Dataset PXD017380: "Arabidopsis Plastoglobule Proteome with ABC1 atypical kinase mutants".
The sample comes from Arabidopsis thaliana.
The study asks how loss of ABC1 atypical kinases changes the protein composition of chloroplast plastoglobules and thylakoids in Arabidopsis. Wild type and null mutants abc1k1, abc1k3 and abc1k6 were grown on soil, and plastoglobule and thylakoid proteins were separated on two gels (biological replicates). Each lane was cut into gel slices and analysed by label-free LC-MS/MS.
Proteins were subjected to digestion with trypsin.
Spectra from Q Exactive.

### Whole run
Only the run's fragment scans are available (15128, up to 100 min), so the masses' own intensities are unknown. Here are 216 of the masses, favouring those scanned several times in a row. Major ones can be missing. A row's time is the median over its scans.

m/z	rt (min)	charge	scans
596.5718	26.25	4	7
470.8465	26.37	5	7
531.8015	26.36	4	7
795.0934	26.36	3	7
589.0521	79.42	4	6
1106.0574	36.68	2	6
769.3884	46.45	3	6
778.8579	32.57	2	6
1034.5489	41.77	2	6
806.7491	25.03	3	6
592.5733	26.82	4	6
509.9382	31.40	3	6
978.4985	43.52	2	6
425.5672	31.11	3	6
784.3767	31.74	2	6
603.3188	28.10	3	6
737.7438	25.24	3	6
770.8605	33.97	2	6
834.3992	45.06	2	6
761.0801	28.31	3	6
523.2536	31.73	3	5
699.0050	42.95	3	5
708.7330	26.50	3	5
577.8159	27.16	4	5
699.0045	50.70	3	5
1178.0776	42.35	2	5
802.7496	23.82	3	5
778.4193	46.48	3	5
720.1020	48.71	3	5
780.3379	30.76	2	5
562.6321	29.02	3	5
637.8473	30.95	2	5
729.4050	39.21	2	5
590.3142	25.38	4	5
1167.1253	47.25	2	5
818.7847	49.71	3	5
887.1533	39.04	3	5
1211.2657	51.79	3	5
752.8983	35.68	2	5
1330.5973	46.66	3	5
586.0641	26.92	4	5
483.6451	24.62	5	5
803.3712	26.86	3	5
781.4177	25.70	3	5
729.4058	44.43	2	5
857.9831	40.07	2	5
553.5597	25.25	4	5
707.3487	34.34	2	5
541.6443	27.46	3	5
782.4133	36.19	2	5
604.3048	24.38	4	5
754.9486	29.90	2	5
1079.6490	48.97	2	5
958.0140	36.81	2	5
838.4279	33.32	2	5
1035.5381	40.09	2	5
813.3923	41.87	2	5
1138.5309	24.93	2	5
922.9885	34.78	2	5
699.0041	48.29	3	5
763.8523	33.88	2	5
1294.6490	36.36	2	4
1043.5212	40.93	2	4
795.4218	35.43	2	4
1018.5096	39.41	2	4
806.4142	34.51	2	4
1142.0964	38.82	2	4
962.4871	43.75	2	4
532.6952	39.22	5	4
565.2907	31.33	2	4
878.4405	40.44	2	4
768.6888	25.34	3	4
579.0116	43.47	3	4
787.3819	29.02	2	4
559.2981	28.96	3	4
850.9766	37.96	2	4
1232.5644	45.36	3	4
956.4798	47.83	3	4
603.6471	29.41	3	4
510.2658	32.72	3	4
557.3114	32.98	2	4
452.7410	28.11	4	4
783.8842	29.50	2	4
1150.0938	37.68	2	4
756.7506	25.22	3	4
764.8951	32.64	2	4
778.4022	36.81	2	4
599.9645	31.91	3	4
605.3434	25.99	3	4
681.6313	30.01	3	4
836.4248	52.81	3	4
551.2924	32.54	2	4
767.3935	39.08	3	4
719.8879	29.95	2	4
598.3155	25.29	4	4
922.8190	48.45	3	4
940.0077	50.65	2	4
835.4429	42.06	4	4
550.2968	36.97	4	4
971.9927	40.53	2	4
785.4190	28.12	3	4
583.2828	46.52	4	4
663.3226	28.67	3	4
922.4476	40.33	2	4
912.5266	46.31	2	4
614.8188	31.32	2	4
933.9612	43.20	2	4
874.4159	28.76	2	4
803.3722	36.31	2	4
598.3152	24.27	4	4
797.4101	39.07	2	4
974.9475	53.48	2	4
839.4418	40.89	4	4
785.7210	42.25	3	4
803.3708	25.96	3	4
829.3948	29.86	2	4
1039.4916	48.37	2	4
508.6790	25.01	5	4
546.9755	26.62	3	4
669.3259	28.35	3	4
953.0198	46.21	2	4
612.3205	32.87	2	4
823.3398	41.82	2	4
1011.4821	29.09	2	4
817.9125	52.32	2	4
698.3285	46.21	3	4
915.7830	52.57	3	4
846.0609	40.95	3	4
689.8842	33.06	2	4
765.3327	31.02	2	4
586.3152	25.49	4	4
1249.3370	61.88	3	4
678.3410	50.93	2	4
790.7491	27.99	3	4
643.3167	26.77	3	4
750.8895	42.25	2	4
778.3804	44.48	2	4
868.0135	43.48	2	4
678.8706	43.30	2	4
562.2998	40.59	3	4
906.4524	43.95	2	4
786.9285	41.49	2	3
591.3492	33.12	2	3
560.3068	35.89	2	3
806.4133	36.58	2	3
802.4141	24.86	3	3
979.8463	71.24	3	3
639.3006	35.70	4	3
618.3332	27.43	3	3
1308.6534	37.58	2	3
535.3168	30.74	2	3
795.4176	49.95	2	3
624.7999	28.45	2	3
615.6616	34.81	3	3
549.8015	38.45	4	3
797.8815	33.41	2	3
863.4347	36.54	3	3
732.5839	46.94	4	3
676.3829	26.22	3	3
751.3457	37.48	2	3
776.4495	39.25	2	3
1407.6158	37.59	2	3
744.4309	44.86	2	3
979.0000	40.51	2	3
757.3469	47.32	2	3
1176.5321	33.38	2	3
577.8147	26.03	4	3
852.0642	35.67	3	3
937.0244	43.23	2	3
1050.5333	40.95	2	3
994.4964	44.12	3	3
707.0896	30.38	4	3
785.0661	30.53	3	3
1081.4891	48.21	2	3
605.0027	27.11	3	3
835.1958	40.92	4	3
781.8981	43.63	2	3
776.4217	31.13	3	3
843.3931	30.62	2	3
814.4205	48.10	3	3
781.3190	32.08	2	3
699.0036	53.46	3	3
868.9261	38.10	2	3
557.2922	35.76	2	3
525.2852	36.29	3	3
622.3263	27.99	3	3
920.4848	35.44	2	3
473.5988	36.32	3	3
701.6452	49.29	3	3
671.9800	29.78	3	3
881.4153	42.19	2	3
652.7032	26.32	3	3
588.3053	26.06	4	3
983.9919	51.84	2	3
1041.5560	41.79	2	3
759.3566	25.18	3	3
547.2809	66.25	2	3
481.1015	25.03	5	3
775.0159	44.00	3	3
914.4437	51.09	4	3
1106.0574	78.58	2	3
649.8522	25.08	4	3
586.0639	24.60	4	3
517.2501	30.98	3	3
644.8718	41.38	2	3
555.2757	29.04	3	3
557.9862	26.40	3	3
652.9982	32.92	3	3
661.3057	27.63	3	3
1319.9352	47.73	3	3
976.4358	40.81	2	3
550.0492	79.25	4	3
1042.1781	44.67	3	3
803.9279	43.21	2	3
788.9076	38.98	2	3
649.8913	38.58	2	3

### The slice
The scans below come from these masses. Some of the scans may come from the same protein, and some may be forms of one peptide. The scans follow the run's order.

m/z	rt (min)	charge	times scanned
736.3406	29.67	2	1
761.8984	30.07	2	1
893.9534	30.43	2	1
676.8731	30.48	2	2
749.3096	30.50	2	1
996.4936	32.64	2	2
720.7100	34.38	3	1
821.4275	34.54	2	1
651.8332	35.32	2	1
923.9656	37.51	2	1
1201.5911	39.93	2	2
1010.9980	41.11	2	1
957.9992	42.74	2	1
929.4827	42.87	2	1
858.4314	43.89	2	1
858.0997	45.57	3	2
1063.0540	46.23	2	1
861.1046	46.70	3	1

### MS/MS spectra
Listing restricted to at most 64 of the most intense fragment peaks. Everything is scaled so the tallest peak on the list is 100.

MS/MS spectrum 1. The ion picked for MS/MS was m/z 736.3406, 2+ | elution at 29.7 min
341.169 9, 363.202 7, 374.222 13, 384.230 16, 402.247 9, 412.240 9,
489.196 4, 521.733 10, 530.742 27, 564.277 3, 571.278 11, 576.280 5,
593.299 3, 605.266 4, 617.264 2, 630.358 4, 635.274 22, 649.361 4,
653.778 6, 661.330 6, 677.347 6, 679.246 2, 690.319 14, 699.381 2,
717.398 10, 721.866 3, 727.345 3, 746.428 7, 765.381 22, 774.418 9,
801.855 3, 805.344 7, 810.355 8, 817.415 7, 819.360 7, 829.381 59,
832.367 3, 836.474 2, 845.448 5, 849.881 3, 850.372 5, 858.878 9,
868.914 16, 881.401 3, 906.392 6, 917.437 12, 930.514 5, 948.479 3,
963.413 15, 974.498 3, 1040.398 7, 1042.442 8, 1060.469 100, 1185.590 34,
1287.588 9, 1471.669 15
What it could be: {"PSGGLPGTDNSDQAR": "99%"}
Source protein: Oxygen-evolving enhancer protein 3-2, chloroplastic (PSBQ2, Q41932)
What each peak is: y3 = 374.222 | y5 = 576.280 | y6 = 690.319 | y7 = 805.344 | y8 = 906.392 | y9 = 963.413 | y10 = 1060.469 | y10^2 = 530.742 | y13 = 1287.588 | y10-18 = 1042.442 | y10-18^2 = 521.733 | prec-18^2 = 727.345

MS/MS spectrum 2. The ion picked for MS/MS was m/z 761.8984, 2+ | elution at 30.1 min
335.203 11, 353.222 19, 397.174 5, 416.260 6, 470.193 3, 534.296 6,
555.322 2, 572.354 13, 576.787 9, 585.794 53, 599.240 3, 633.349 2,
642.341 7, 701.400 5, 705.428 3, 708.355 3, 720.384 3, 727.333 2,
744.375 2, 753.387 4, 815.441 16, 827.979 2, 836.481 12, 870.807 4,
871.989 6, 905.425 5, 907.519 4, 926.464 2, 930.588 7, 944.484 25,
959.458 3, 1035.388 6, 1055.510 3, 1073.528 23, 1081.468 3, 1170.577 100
What it could be: {"[Gln->pyro-Glu]-QKLPEENEGVIQR": "99%"}
Source protein: Uncharacterized protein (At3g52070, A0A384KPE9)
What each peak is: y3 = 416.260 | y5 = 572.354 | y6 = 701.400 | y7 = 815.441 | y8 = 944.484 | y9 = 1073.528 | y10 = 1170.577 | y10^2 = 585.794 | y11^2 = 642.341 | b3 = 353.222 | b6 = 708.355 | y5-17 = 555.322 | y8-18 = 926.464 | y9-18 = 1055.510 | y10-18^2 = 576.787 | b3-18 = 335.203 | prec-17^2 = 753.387 | int. PEEN = 470.193

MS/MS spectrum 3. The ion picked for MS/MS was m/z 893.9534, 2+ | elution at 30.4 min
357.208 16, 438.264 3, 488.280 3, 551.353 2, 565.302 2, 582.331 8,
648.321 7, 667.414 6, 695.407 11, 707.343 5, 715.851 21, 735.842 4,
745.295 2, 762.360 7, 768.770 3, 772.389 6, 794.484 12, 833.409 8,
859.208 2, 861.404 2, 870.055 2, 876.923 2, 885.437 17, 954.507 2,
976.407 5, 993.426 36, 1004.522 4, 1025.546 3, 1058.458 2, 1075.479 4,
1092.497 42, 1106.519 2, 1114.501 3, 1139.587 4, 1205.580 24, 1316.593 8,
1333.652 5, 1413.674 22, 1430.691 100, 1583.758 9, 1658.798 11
What it could be: {"KDLPQIVC[Carbamidomethyl]ANC[Carbamidomethyl]NGLGK": "99%"}
Source protein: Transmembrane protein (AN1_LOCUS21006, A0A654FXJ4)
What each peak is: y5 = 488.280 | y6 = 648.321 | y7 = 762.360 | y8 = 833.409 | y9 = 993.426 | y10 = 1092.497 | y11 = 1205.580 | y12 = 1333.652 | y13 = 1430.691 | y13^2 = 715.851 | y14^2 = 772.389 | y15 = 1658.798 | b3 = 357.208 | b5 = 582.331 | b6 = 695.407 | b7 = 794.484 | b8 = 954.507 | b9 = 1025.546 | b10 = 1139.587 | b12 = 1413.674 | b12^2 = 707.343 | b13^2 = 735.842 | b14 = 1583.758 | y9-17 = 976.407 | y10-17 = 1075.479 | y12-17 = 1316.593 | b5-17 = 565.302 | a6 = 667.414 | prec-17^2 = 885.437

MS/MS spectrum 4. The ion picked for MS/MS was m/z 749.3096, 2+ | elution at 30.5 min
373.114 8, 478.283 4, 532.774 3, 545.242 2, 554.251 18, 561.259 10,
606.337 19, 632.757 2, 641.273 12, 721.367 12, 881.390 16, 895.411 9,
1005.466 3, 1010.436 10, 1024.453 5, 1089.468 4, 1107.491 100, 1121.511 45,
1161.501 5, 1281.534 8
What it could be: {"DTC[Carbamidomethyl]PE[Methyl]C[Carbamidomethyl]DGAGFVR": "80%", "other": "20%"}
Source protein: Transmembrane protein (AN1_LOCUS21006, A0A654FXJ4), if the peptide is right
What each peak is: y4 = 478.283 | y6 = 606.337 | y7 = 721.367 | y8 = 881.390 | y9 = 1024.453 | y10 = 1121.511 | y10^2 = 561.259 | y11 = 1281.534 | y11^2 = 641.273 | y11-17^2 = 632.757

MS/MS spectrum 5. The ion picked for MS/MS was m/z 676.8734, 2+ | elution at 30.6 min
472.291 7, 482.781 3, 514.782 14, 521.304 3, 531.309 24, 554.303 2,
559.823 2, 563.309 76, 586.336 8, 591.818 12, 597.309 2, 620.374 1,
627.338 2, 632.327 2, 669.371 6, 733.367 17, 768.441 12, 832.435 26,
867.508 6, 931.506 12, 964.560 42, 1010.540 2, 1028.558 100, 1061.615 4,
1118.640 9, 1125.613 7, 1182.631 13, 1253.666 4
What it could be: {"VAGPPVVM[Oxidation]NPISR": "99%"}
Source protein: Uncharacterized protein (AN1_LOCUS16857, A0A5S9XP14)
What each peak is: y4 = 472.291 | y5 = 586.336 | y6 = 733.367 | y7 = 832.435 | y8 = 931.506 | y9 = 1028.558 | y9^2 = 514.782 | y10 = 1125.613 | y10^2 = 563.309 | y11 = 1182.631 | y11^2 = 591.818 | y12 = 1253.666 | y12^2 = 627.338 | b6 = 521.304 | b7 = 620.374 | y6-64 = 669.371 | y7-64 = 768.441 | y8-64 = 867.508 | y9-64 = 964.560 | y9-18 = 1010.540 | y9-64^2 = 482.781 | y10-64 = 1061.615 | y10-64^2 = 531.309 | y10-18^2 = 554.303 | y11-64^2 = 559.823

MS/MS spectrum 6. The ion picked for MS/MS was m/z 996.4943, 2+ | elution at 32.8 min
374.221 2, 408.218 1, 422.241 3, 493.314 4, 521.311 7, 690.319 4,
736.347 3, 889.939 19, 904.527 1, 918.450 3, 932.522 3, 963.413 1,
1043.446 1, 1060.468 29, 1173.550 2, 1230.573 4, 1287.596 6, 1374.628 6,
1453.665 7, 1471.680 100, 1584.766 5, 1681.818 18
Compared with scan 1, the neutral mass is about 520.31 Da heavier. Shared peaks include scan 1's y6, y9, y10 and y13.
What it could be: {"VGGPPLPSGGLPGTDNSDQAR": "99%"}
Source protein: Oxygen-evolving enhancer protein 3-2, chloroplastic (PSBQ2, Q41932)
What each peak is: y6 = 690.319 | y9 = 963.413 | y10 = 1060.468 | y11 = 1173.550 | y12 = 1230.573 | y13 = 1287.596 | y14 = 1374.628 | y15 = 1471.680 | y15^2 = 736.347 | y16 = 1584.766 | y17 = 1681.818 | y18^2 = 889.939 | y19^2 = 918.450 | b6 = 521.311 | b11 = 932.522 | y10-17 = 1043.446 | y15-18 = 1453.665 | a6 = 493.314 | a11 = 904.527

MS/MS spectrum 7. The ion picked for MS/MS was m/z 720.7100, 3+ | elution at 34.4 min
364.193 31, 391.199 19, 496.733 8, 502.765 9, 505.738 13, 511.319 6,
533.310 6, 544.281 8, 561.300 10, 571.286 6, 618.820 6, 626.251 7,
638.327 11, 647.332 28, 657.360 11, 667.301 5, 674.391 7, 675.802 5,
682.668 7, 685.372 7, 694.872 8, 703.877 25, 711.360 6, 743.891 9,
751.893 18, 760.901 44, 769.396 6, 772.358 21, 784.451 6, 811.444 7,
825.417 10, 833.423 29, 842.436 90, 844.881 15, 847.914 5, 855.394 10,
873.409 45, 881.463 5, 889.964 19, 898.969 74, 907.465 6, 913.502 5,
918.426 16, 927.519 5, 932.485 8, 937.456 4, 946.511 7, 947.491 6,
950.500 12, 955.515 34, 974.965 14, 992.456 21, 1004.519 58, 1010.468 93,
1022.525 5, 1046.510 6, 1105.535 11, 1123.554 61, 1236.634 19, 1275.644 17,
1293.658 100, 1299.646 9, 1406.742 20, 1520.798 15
What it could be: {"SYILYNIGLIHTSNGEHTK": "99%"}
Source protein: Photosystem I assembly protein Ycf3 (ycf3, P61843)
What each peak is: y5 = 571.286 | y7 = 772.358 | y8 = 873.409 | y9 = 1010.468 | y9^2 = 505.738 | y10 = 1123.554 | y11 = 1236.634 | y11^2 = 618.820 | y12 = 1293.658 | y12^2 = 647.332 | y13 = 1406.742 | y13^2 = 703.877 | y14 = 1520.798 | y14^2 = 760.901 | y15^2 = 842.436 | y16^2 = 898.969 | y17^2 = 955.515 | b3 = 364.193 | y8-18 = 855.394 | y9-18 = 992.456 | y9-18^2 = 496.733 | y10-18 = 1105.535 | y12-18 = 1275.644 | y12-18^2 = 638.327 | y14-18^2 = 751.893 | y15-18^2 = 833.423 | y16-18^2 = 889.964 | y17-18^2 = 946.511 | b8-17 = 907.465 | int. LYN = 391.199

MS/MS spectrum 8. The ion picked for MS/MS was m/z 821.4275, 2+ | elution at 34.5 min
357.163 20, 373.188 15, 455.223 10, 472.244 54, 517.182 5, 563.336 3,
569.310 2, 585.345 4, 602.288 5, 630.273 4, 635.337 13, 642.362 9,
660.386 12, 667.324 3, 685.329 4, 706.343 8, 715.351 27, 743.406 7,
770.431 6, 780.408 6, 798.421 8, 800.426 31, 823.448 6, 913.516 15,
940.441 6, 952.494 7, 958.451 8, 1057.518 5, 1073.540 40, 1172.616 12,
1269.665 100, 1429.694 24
What it could be: {"LVC[Carbamidomethyl]PVC[Carbamidomethyl]LGTGLPNNK": "99%"}
Source protein: Protein PHOTOSYSTEM I ASSEMBLY 2, chloroplastic (PSA2, O64750)
What each peak is: y4 = 472.244 | y5 = 585.345 | y6 = 642.362 | y7 = 743.406 | y8 = 800.426 | y9 = 913.516 | y10 = 1073.540 | y11 = 1172.616 | y12 = 1269.665 | y12^2 = 635.337 | y13 = 1429.694 | y13^2 = 715.351 | b3 = 373.188 | b5 = 569.310 | b10 = 1057.518 | y4-17 = 455.223 | y13-18^2 = 706.343

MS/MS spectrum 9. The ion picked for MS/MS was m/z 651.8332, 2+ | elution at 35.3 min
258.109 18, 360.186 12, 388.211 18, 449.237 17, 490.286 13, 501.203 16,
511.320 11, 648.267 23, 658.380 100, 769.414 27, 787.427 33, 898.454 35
What it could be: {"[Gln->pyro-Glu]-QYIQEPATIEK": "90%"}
Source protein: Copia-like retroelement pol polyprotein (At2g19680, O82209)
What each peak is: y4 = 490.286 | y6 = 658.380 | y7 = 787.427 | y7-18 = 769.414 | y8-17 = 898.454 | y8-18^2 = 449.237 | a3 = 360.186 | int. QE = 258.109

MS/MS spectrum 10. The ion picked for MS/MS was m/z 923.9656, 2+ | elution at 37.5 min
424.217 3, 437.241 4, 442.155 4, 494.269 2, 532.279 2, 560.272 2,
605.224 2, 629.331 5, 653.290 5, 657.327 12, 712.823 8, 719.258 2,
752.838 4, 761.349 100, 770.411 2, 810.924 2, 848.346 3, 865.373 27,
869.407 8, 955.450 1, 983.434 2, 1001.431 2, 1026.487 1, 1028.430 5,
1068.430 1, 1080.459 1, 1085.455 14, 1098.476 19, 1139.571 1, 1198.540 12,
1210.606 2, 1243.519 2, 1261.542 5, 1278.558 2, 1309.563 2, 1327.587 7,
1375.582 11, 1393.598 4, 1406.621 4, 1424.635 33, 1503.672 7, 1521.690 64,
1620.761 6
What it could be: {"IIVPPELGYPDNDYNK": "99%"}
Source protein: Peptidyl-prolyl cis-trans isomerase FKBP19, chloroplastic (FKBP19, Q9LYR5)
What each peak is: y3 = 424.217 | y5 = 653.290 | y7 = 865.373 | y8 = 1028.430 | y9 = 1085.455 | y10 = 1198.540 | y11 = 1327.587 | y12 = 1424.635 | y12^2 = 712.823 | y13 = 1521.690 | y13^2 = 761.349 | y14 = 1620.761 | y7-17 = 848.346 | y9-17 = 1068.430 | y11-18 = 1309.563 | y12-18 = 1406.621 | y13-18 = 1503.672 | y13-17^2 = 752.838 | int. PPEL = 437.241 | int. PDND = 442.155 | int. PELGY = 560.272 | int. PDNDY = 605.224 | int. PPELGY = 657.327

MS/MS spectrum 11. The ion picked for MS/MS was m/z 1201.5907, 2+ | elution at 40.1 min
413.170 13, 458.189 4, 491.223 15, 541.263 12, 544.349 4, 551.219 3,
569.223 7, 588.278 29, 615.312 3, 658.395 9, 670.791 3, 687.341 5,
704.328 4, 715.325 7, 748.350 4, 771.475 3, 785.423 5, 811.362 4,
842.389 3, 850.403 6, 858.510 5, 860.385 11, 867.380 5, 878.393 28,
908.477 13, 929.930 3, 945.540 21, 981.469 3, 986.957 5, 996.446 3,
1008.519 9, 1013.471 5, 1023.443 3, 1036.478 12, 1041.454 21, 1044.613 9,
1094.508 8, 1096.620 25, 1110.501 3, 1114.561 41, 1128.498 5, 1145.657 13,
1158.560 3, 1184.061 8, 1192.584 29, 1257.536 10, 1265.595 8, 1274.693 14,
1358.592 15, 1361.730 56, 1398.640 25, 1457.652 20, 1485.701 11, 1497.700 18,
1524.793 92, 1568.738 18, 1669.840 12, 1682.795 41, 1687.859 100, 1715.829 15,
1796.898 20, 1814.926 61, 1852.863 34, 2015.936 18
What it could be: {"SSPDAEKYYSETVSSLNNVLAK": "99%"}
Source protein: Oxygen-evolving enhancer protein 3-2, chloroplastic (PSBQ2, Q41932)
What each peak is: y5 = 544.349 | y6 = 658.395 | y7 = 771.475 | y8 = 858.510 | y9 = 945.540 | y10 = 1044.613 | y11 = 1145.657 | y12 = 1274.693 | y13 = 1361.730 | y14 = 1524.793 | y15 = 1687.859 | y16^2 = 908.477 | y18^2 = 1008.519 | y20^2 = 1114.561 | b5 = 458.189 | b7 = 715.325 | b8 = 878.393 | b9 = 1041.454 | b10 = 1128.498 | b11 = 1257.536 | b12 = 1358.592 | b13 = 1457.652 | b17^2 = 929.930 | b18^2 = 986.957 | b19^2 = 1036.478 | y15-18 = 1669.840 | b6-18 = 569.223 | b8-18 = 860.385 | b9-18 = 1023.443 | b12-18^2 = 670.791 | a8 = 850.403 | prec-18^2 = 1192.584 | int. PDAE = 413.170 | int. PDAEK = 541.263 | int. PDAEKY = 704.328

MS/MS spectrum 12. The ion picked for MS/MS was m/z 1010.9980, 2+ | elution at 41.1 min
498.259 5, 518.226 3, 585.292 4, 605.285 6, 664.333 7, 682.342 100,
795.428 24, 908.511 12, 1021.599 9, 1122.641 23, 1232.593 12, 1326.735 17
What it could be: {"YTDSNNGFTLLIPSSYTK": "90%"}
Source protein: PsbP domain-containing protein 2, chloroplastic (PPD2, Q8VY52)
What each peak is: y4 = 498.259 | y5 = 585.292 | y6 = 682.342 | y7 = 795.428 | y8 = 908.511 | y9 = 1021.599 | y10 = 1122.641 | y12 = 1326.735 | y6-18 = 664.333

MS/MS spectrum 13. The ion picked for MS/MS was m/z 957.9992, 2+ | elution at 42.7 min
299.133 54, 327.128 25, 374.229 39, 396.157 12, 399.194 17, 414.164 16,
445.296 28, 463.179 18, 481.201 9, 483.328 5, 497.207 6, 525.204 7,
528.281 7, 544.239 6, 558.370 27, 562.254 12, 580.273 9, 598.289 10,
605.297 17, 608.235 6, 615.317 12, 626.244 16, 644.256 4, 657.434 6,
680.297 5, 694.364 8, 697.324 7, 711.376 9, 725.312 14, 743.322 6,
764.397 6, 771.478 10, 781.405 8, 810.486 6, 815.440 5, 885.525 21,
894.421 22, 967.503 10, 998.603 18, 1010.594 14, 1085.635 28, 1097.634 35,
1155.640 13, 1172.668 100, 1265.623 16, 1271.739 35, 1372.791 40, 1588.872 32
What it could be: {"YYSETVSSLNNVLAK[Carbamidomethyl]LG": "70%", "other": "30%"}
Source protein: Oxygen-evolving enhancer protein 3-2, chloroplastic (PSBQ2, Q41932), if the peptide is right
What each peak is: y5 = 558.370 | y6 = 657.434 | y7 = 771.478 | y8 = 885.525 | y9 = 998.603 | y10 = 1085.635 | y11 = 1172.668 | y12 = 1271.739 | y13 = 1372.791 | y15 = 1588.872 | b2 = 327.128 | b3 = 414.164 | b5 = 644.256 | b6 = 743.322 | y11-17 = 1155.640 | b3-18 = 396.157 | b4-18 = 525.204 | b5-18 = 626.244 | b6-18 = 725.312 | int. LAK[Carbamidomethyl]L = 483.328

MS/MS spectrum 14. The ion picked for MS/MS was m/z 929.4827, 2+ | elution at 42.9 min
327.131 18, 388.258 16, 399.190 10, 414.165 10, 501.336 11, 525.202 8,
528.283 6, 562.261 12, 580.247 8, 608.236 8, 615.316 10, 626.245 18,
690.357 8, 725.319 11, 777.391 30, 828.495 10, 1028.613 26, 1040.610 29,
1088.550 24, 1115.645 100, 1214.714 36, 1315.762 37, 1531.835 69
What it could be: {"YYSETVSSLNNVLAKLG": "99%"}
Source protein: Oxygen-evolving enhancer protein 3-2, chloroplastic (PSBQ2, Q41932)
What each peak is: y4 = 388.258 | y5 = 501.336 | y8 = 828.495 | y10 = 1028.613 | y11 = 1115.645 | y12 = 1214.714 | y13 = 1315.762 | y15 = 1531.835 | b2 = 327.131 | b3 = 414.165 | b4-18 = 525.202 | b5-18 = 626.245 | b6-18 = 725.319

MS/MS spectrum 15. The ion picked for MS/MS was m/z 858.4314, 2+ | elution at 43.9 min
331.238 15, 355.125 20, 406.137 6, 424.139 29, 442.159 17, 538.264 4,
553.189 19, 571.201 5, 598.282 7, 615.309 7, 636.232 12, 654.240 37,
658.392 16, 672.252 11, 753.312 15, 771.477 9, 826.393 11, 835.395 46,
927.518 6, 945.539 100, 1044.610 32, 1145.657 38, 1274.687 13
Compared with scan 11, this peptide measures about 686.32 Da lighter. Shared peaks include scan 11's y6, y7, y9, y10, y11 and y12. Moved by the same mass: that scan's b9 to 355.125 (b2 here).
What it could be: {"[Formyl]-YYSETVSSLNNVLAK": "85%", "other": "15%"}
Source protein: Oxygen-evolving enhancer protein 3-2, chloroplastic (PSBQ2, Q41932)
What each peak is: y3 = 331.238 | y6 = 658.392 | y7 = 771.477 | y9 = 945.539 | y10 = 1044.610 | y11 = 1145.657 | y12 = 1274.687 | b2 = 355.125 | b3 = 442.159 | b4 = 571.201 | b5 = 672.252 | y9-18 = 927.518 | b4-18 = 553.189 | b5-18 = 654.240 | b6-18 = 753.312

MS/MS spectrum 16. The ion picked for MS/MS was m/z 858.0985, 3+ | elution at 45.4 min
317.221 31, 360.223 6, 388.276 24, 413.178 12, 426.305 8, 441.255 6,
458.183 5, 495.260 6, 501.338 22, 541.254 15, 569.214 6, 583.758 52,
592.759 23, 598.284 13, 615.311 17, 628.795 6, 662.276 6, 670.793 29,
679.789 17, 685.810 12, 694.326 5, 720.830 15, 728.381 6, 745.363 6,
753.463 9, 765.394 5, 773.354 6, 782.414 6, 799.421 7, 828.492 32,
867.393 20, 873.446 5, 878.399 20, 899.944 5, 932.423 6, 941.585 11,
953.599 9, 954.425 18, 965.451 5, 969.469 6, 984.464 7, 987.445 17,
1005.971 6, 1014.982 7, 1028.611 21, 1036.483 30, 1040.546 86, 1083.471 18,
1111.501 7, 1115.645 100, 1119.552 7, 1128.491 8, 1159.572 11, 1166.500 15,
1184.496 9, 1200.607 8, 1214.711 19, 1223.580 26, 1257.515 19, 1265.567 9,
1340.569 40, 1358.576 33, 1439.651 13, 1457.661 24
Against scan 11, the neutral mass is about 170.11 Da heavier. Shared peaks include that scan's b5, b8, b10, b11, b12, b13 and b19^2. Moved by the same mass: scan 11's y6 to 828.492 (y8 here), y7 to 941.585 (y9 here), y8 to 1028.611 (y10 here), y9 to 1115.645 (y11 here), y10 to 1214.711 (y12 here).
What it could be: {"SSPDAEKYYSETVSSLNNVLAKLG": "90%"}
Source protein: Oxygen-evolving enhancer protein 3-2, chloroplastic (PSBQ2, Q41932)
What each peak is: y3 = 317.221 | y5 = 501.338 | y8 = 828.492 | y9 = 941.585 | y10 = 1028.611 | y11 = 1115.645 | y12 = 1214.711 | b5 = 458.183 | b8 = 878.399 | b10 = 1128.491 | b11 = 1257.515 | b12 = 1358.576 | b12^2 = 679.789 | b13 = 1457.661 | b19^2 = 1036.483 | b6-18 = 569.214 | b12-18 = 1340.569 | b12-18^2 = 670.793 | b13-18 = 1439.651 | b21-18^2 = 1119.552 | int. LAKL = 426.305

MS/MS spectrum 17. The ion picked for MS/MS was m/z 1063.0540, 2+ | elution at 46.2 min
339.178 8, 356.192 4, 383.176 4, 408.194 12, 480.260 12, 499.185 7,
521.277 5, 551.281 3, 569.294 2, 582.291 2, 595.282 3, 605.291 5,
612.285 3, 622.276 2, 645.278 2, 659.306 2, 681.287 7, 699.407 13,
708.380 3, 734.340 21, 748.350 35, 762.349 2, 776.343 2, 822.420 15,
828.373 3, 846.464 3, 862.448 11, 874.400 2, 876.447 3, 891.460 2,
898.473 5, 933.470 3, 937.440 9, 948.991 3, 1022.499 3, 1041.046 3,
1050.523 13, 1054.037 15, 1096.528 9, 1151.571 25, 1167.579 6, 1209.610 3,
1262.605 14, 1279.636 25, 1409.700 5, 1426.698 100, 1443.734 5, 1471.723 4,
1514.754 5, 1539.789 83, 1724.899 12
What it could be: {"DLTAK[Carbamidomethyl]LFQTIDNLDYAAR": "75%", "other": "25%"}
Source protein: Oxygen-evolving enhancer protein 3-2, chloroplastic (PSBQ2, Q41932), if the peptide is right
What each peak is: y4 = 480.260 | y5 = 595.282 | y6 = 708.380 | y7 = 822.420 | y8 = 937.440 | y9 = 1050.523 | y10 = 1151.571 | y11 = 1279.636 | y12 = 1426.698 | y13 = 1539.789 | y14 = 1724.899 | y15^2 = 898.473 | y16^2 = 948.991 | b6 = 699.407 | b7 = 846.464 | y11-17 = 1262.605 | b5-17 = 569.294 | prec-18^2 = 1054.037

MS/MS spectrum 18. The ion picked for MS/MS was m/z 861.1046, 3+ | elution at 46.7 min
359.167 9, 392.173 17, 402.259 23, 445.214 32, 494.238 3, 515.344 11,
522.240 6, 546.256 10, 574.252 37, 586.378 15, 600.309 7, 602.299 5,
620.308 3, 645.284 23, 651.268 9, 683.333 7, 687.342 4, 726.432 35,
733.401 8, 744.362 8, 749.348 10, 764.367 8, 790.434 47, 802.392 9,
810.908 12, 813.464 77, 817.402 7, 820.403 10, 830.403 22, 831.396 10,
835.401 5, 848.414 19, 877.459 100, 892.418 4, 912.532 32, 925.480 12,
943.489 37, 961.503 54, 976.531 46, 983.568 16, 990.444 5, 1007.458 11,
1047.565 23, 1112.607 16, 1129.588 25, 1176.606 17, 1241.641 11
What it could be: {"FTLGSNEVIPAFEEAVSGM[Oxidation]ALGGIR": "99%"}
Source protein: Peptidyl-prolyl cis-trans isomerase FKBP19, chloroplastic (FKBP19, Q9LYR5)
What each peak is: y6 = 586.378 | y7 = 733.401 | y8 = 790.434 | y9 = 877.459 | y10 = 976.531 | y11 = 1047.565 | y12 = 1176.606 | y16^2 = 810.908 | b6 = 620.308 | b7 = 749.348 | b8 = 848.414 | b9 = 961.503 | b11 = 1129.588 | y8-64 = 726.432 | y9-64 = 813.464 | y10-64 = 912.532 | y11-64 = 983.568 | y12-64 = 1112.607 | y16-17^2 = 802.392 | b6-18 = 602.299 | b8-18 = 830.403 | b8-17 = 831.396 | b9-18 = 943.489 | int. PAFEE = 574.252

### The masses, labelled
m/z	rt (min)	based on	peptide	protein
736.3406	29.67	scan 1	PSGGLPGTDNSDQAR	PSBQ2
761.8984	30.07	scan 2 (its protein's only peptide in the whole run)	[Gln->pyro-Glu]-QKLPEENEGVIQR	Uncharacterized protein (A0A384KPE9) (rests on one peptide)
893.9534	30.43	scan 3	KDLPQIVC[Carbamidomethyl]ANC[Carbamidomethyl]NGLGK	Transmembrane protein (A0A654FXJ4)
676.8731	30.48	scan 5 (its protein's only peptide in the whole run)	VAGPPVVM[Oxidation]NPISR	Uncharacterized protein (A0A5S9XP14) (rests on one peptide)
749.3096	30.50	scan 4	DTC[Carbamidomethyl]PE[Methyl]C[Carbamidomethyl]DGAGFVR (uncertain)	Transmembrane protein (A0A654FXJ4), if the peptide is right
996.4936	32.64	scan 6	VGGPPLPSGGLPGTDNSDQAR	PSBQ2
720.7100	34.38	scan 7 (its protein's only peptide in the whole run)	SYILYNIGLIHTSNGEHTK	ycf3 (rests on one peptide)
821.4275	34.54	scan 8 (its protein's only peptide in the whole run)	LVC[Carbamidomethyl]PVC[Carbamidomethyl]LGTGLPNNK	PSA2 (rests on one peptide)
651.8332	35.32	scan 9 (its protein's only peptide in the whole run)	[Gln->pyro-Glu]-QYIQEPATIEK	Copia-like retroelement pol polyprotein (O82209) (rests on one peptide)
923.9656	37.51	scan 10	IIVPPELGYPDNDYNK	FKBP19
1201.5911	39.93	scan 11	SSPDAEKYYSETVSSLNNVLAK	PSBQ2
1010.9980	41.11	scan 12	YTDSNNGFTLLIPSSYTK	PPD2
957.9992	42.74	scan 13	YYSETVSSLNNVLAK[Carbamidomethyl]LG (uncertain)	PSBQ2, if the peptide is right
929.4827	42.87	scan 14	YYSETVSSLNNVLAKLG	PSBQ2
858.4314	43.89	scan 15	[Formyl]-YYSETVSSLNNVLAK	PSBQ2
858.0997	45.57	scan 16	SSPDAEKYYSETVSSLNNVLAKLG	PSBQ2
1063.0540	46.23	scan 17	DLTAK[Carbamidomethyl]LFQTIDNLDYAAR (uncertain)	PSBQ2, if the peptide is right
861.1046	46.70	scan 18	FTLGSNEVIPAFEEAVSGM[Oxidation]ALGGIR	FKBP19

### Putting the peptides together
- Scans 1, 6, 11, 14, 15 and 16: 6 peptides of Oxygen-evolving enhancer protein 3-2, chloroplastic (PSBQ2, Q41932). These scans cover residues 89-109 and 207-230 of its 230 residues. Scans 13 and 17 may belong here too.
- Scans 10 and 18: 2 peptides of Peptidyl-prolyl cis-trans isomerase FKBP19, chloroplastic (FKBP19, Q9LYR5). These scans cover residues 175-199 and 201-216 of its 256 residues.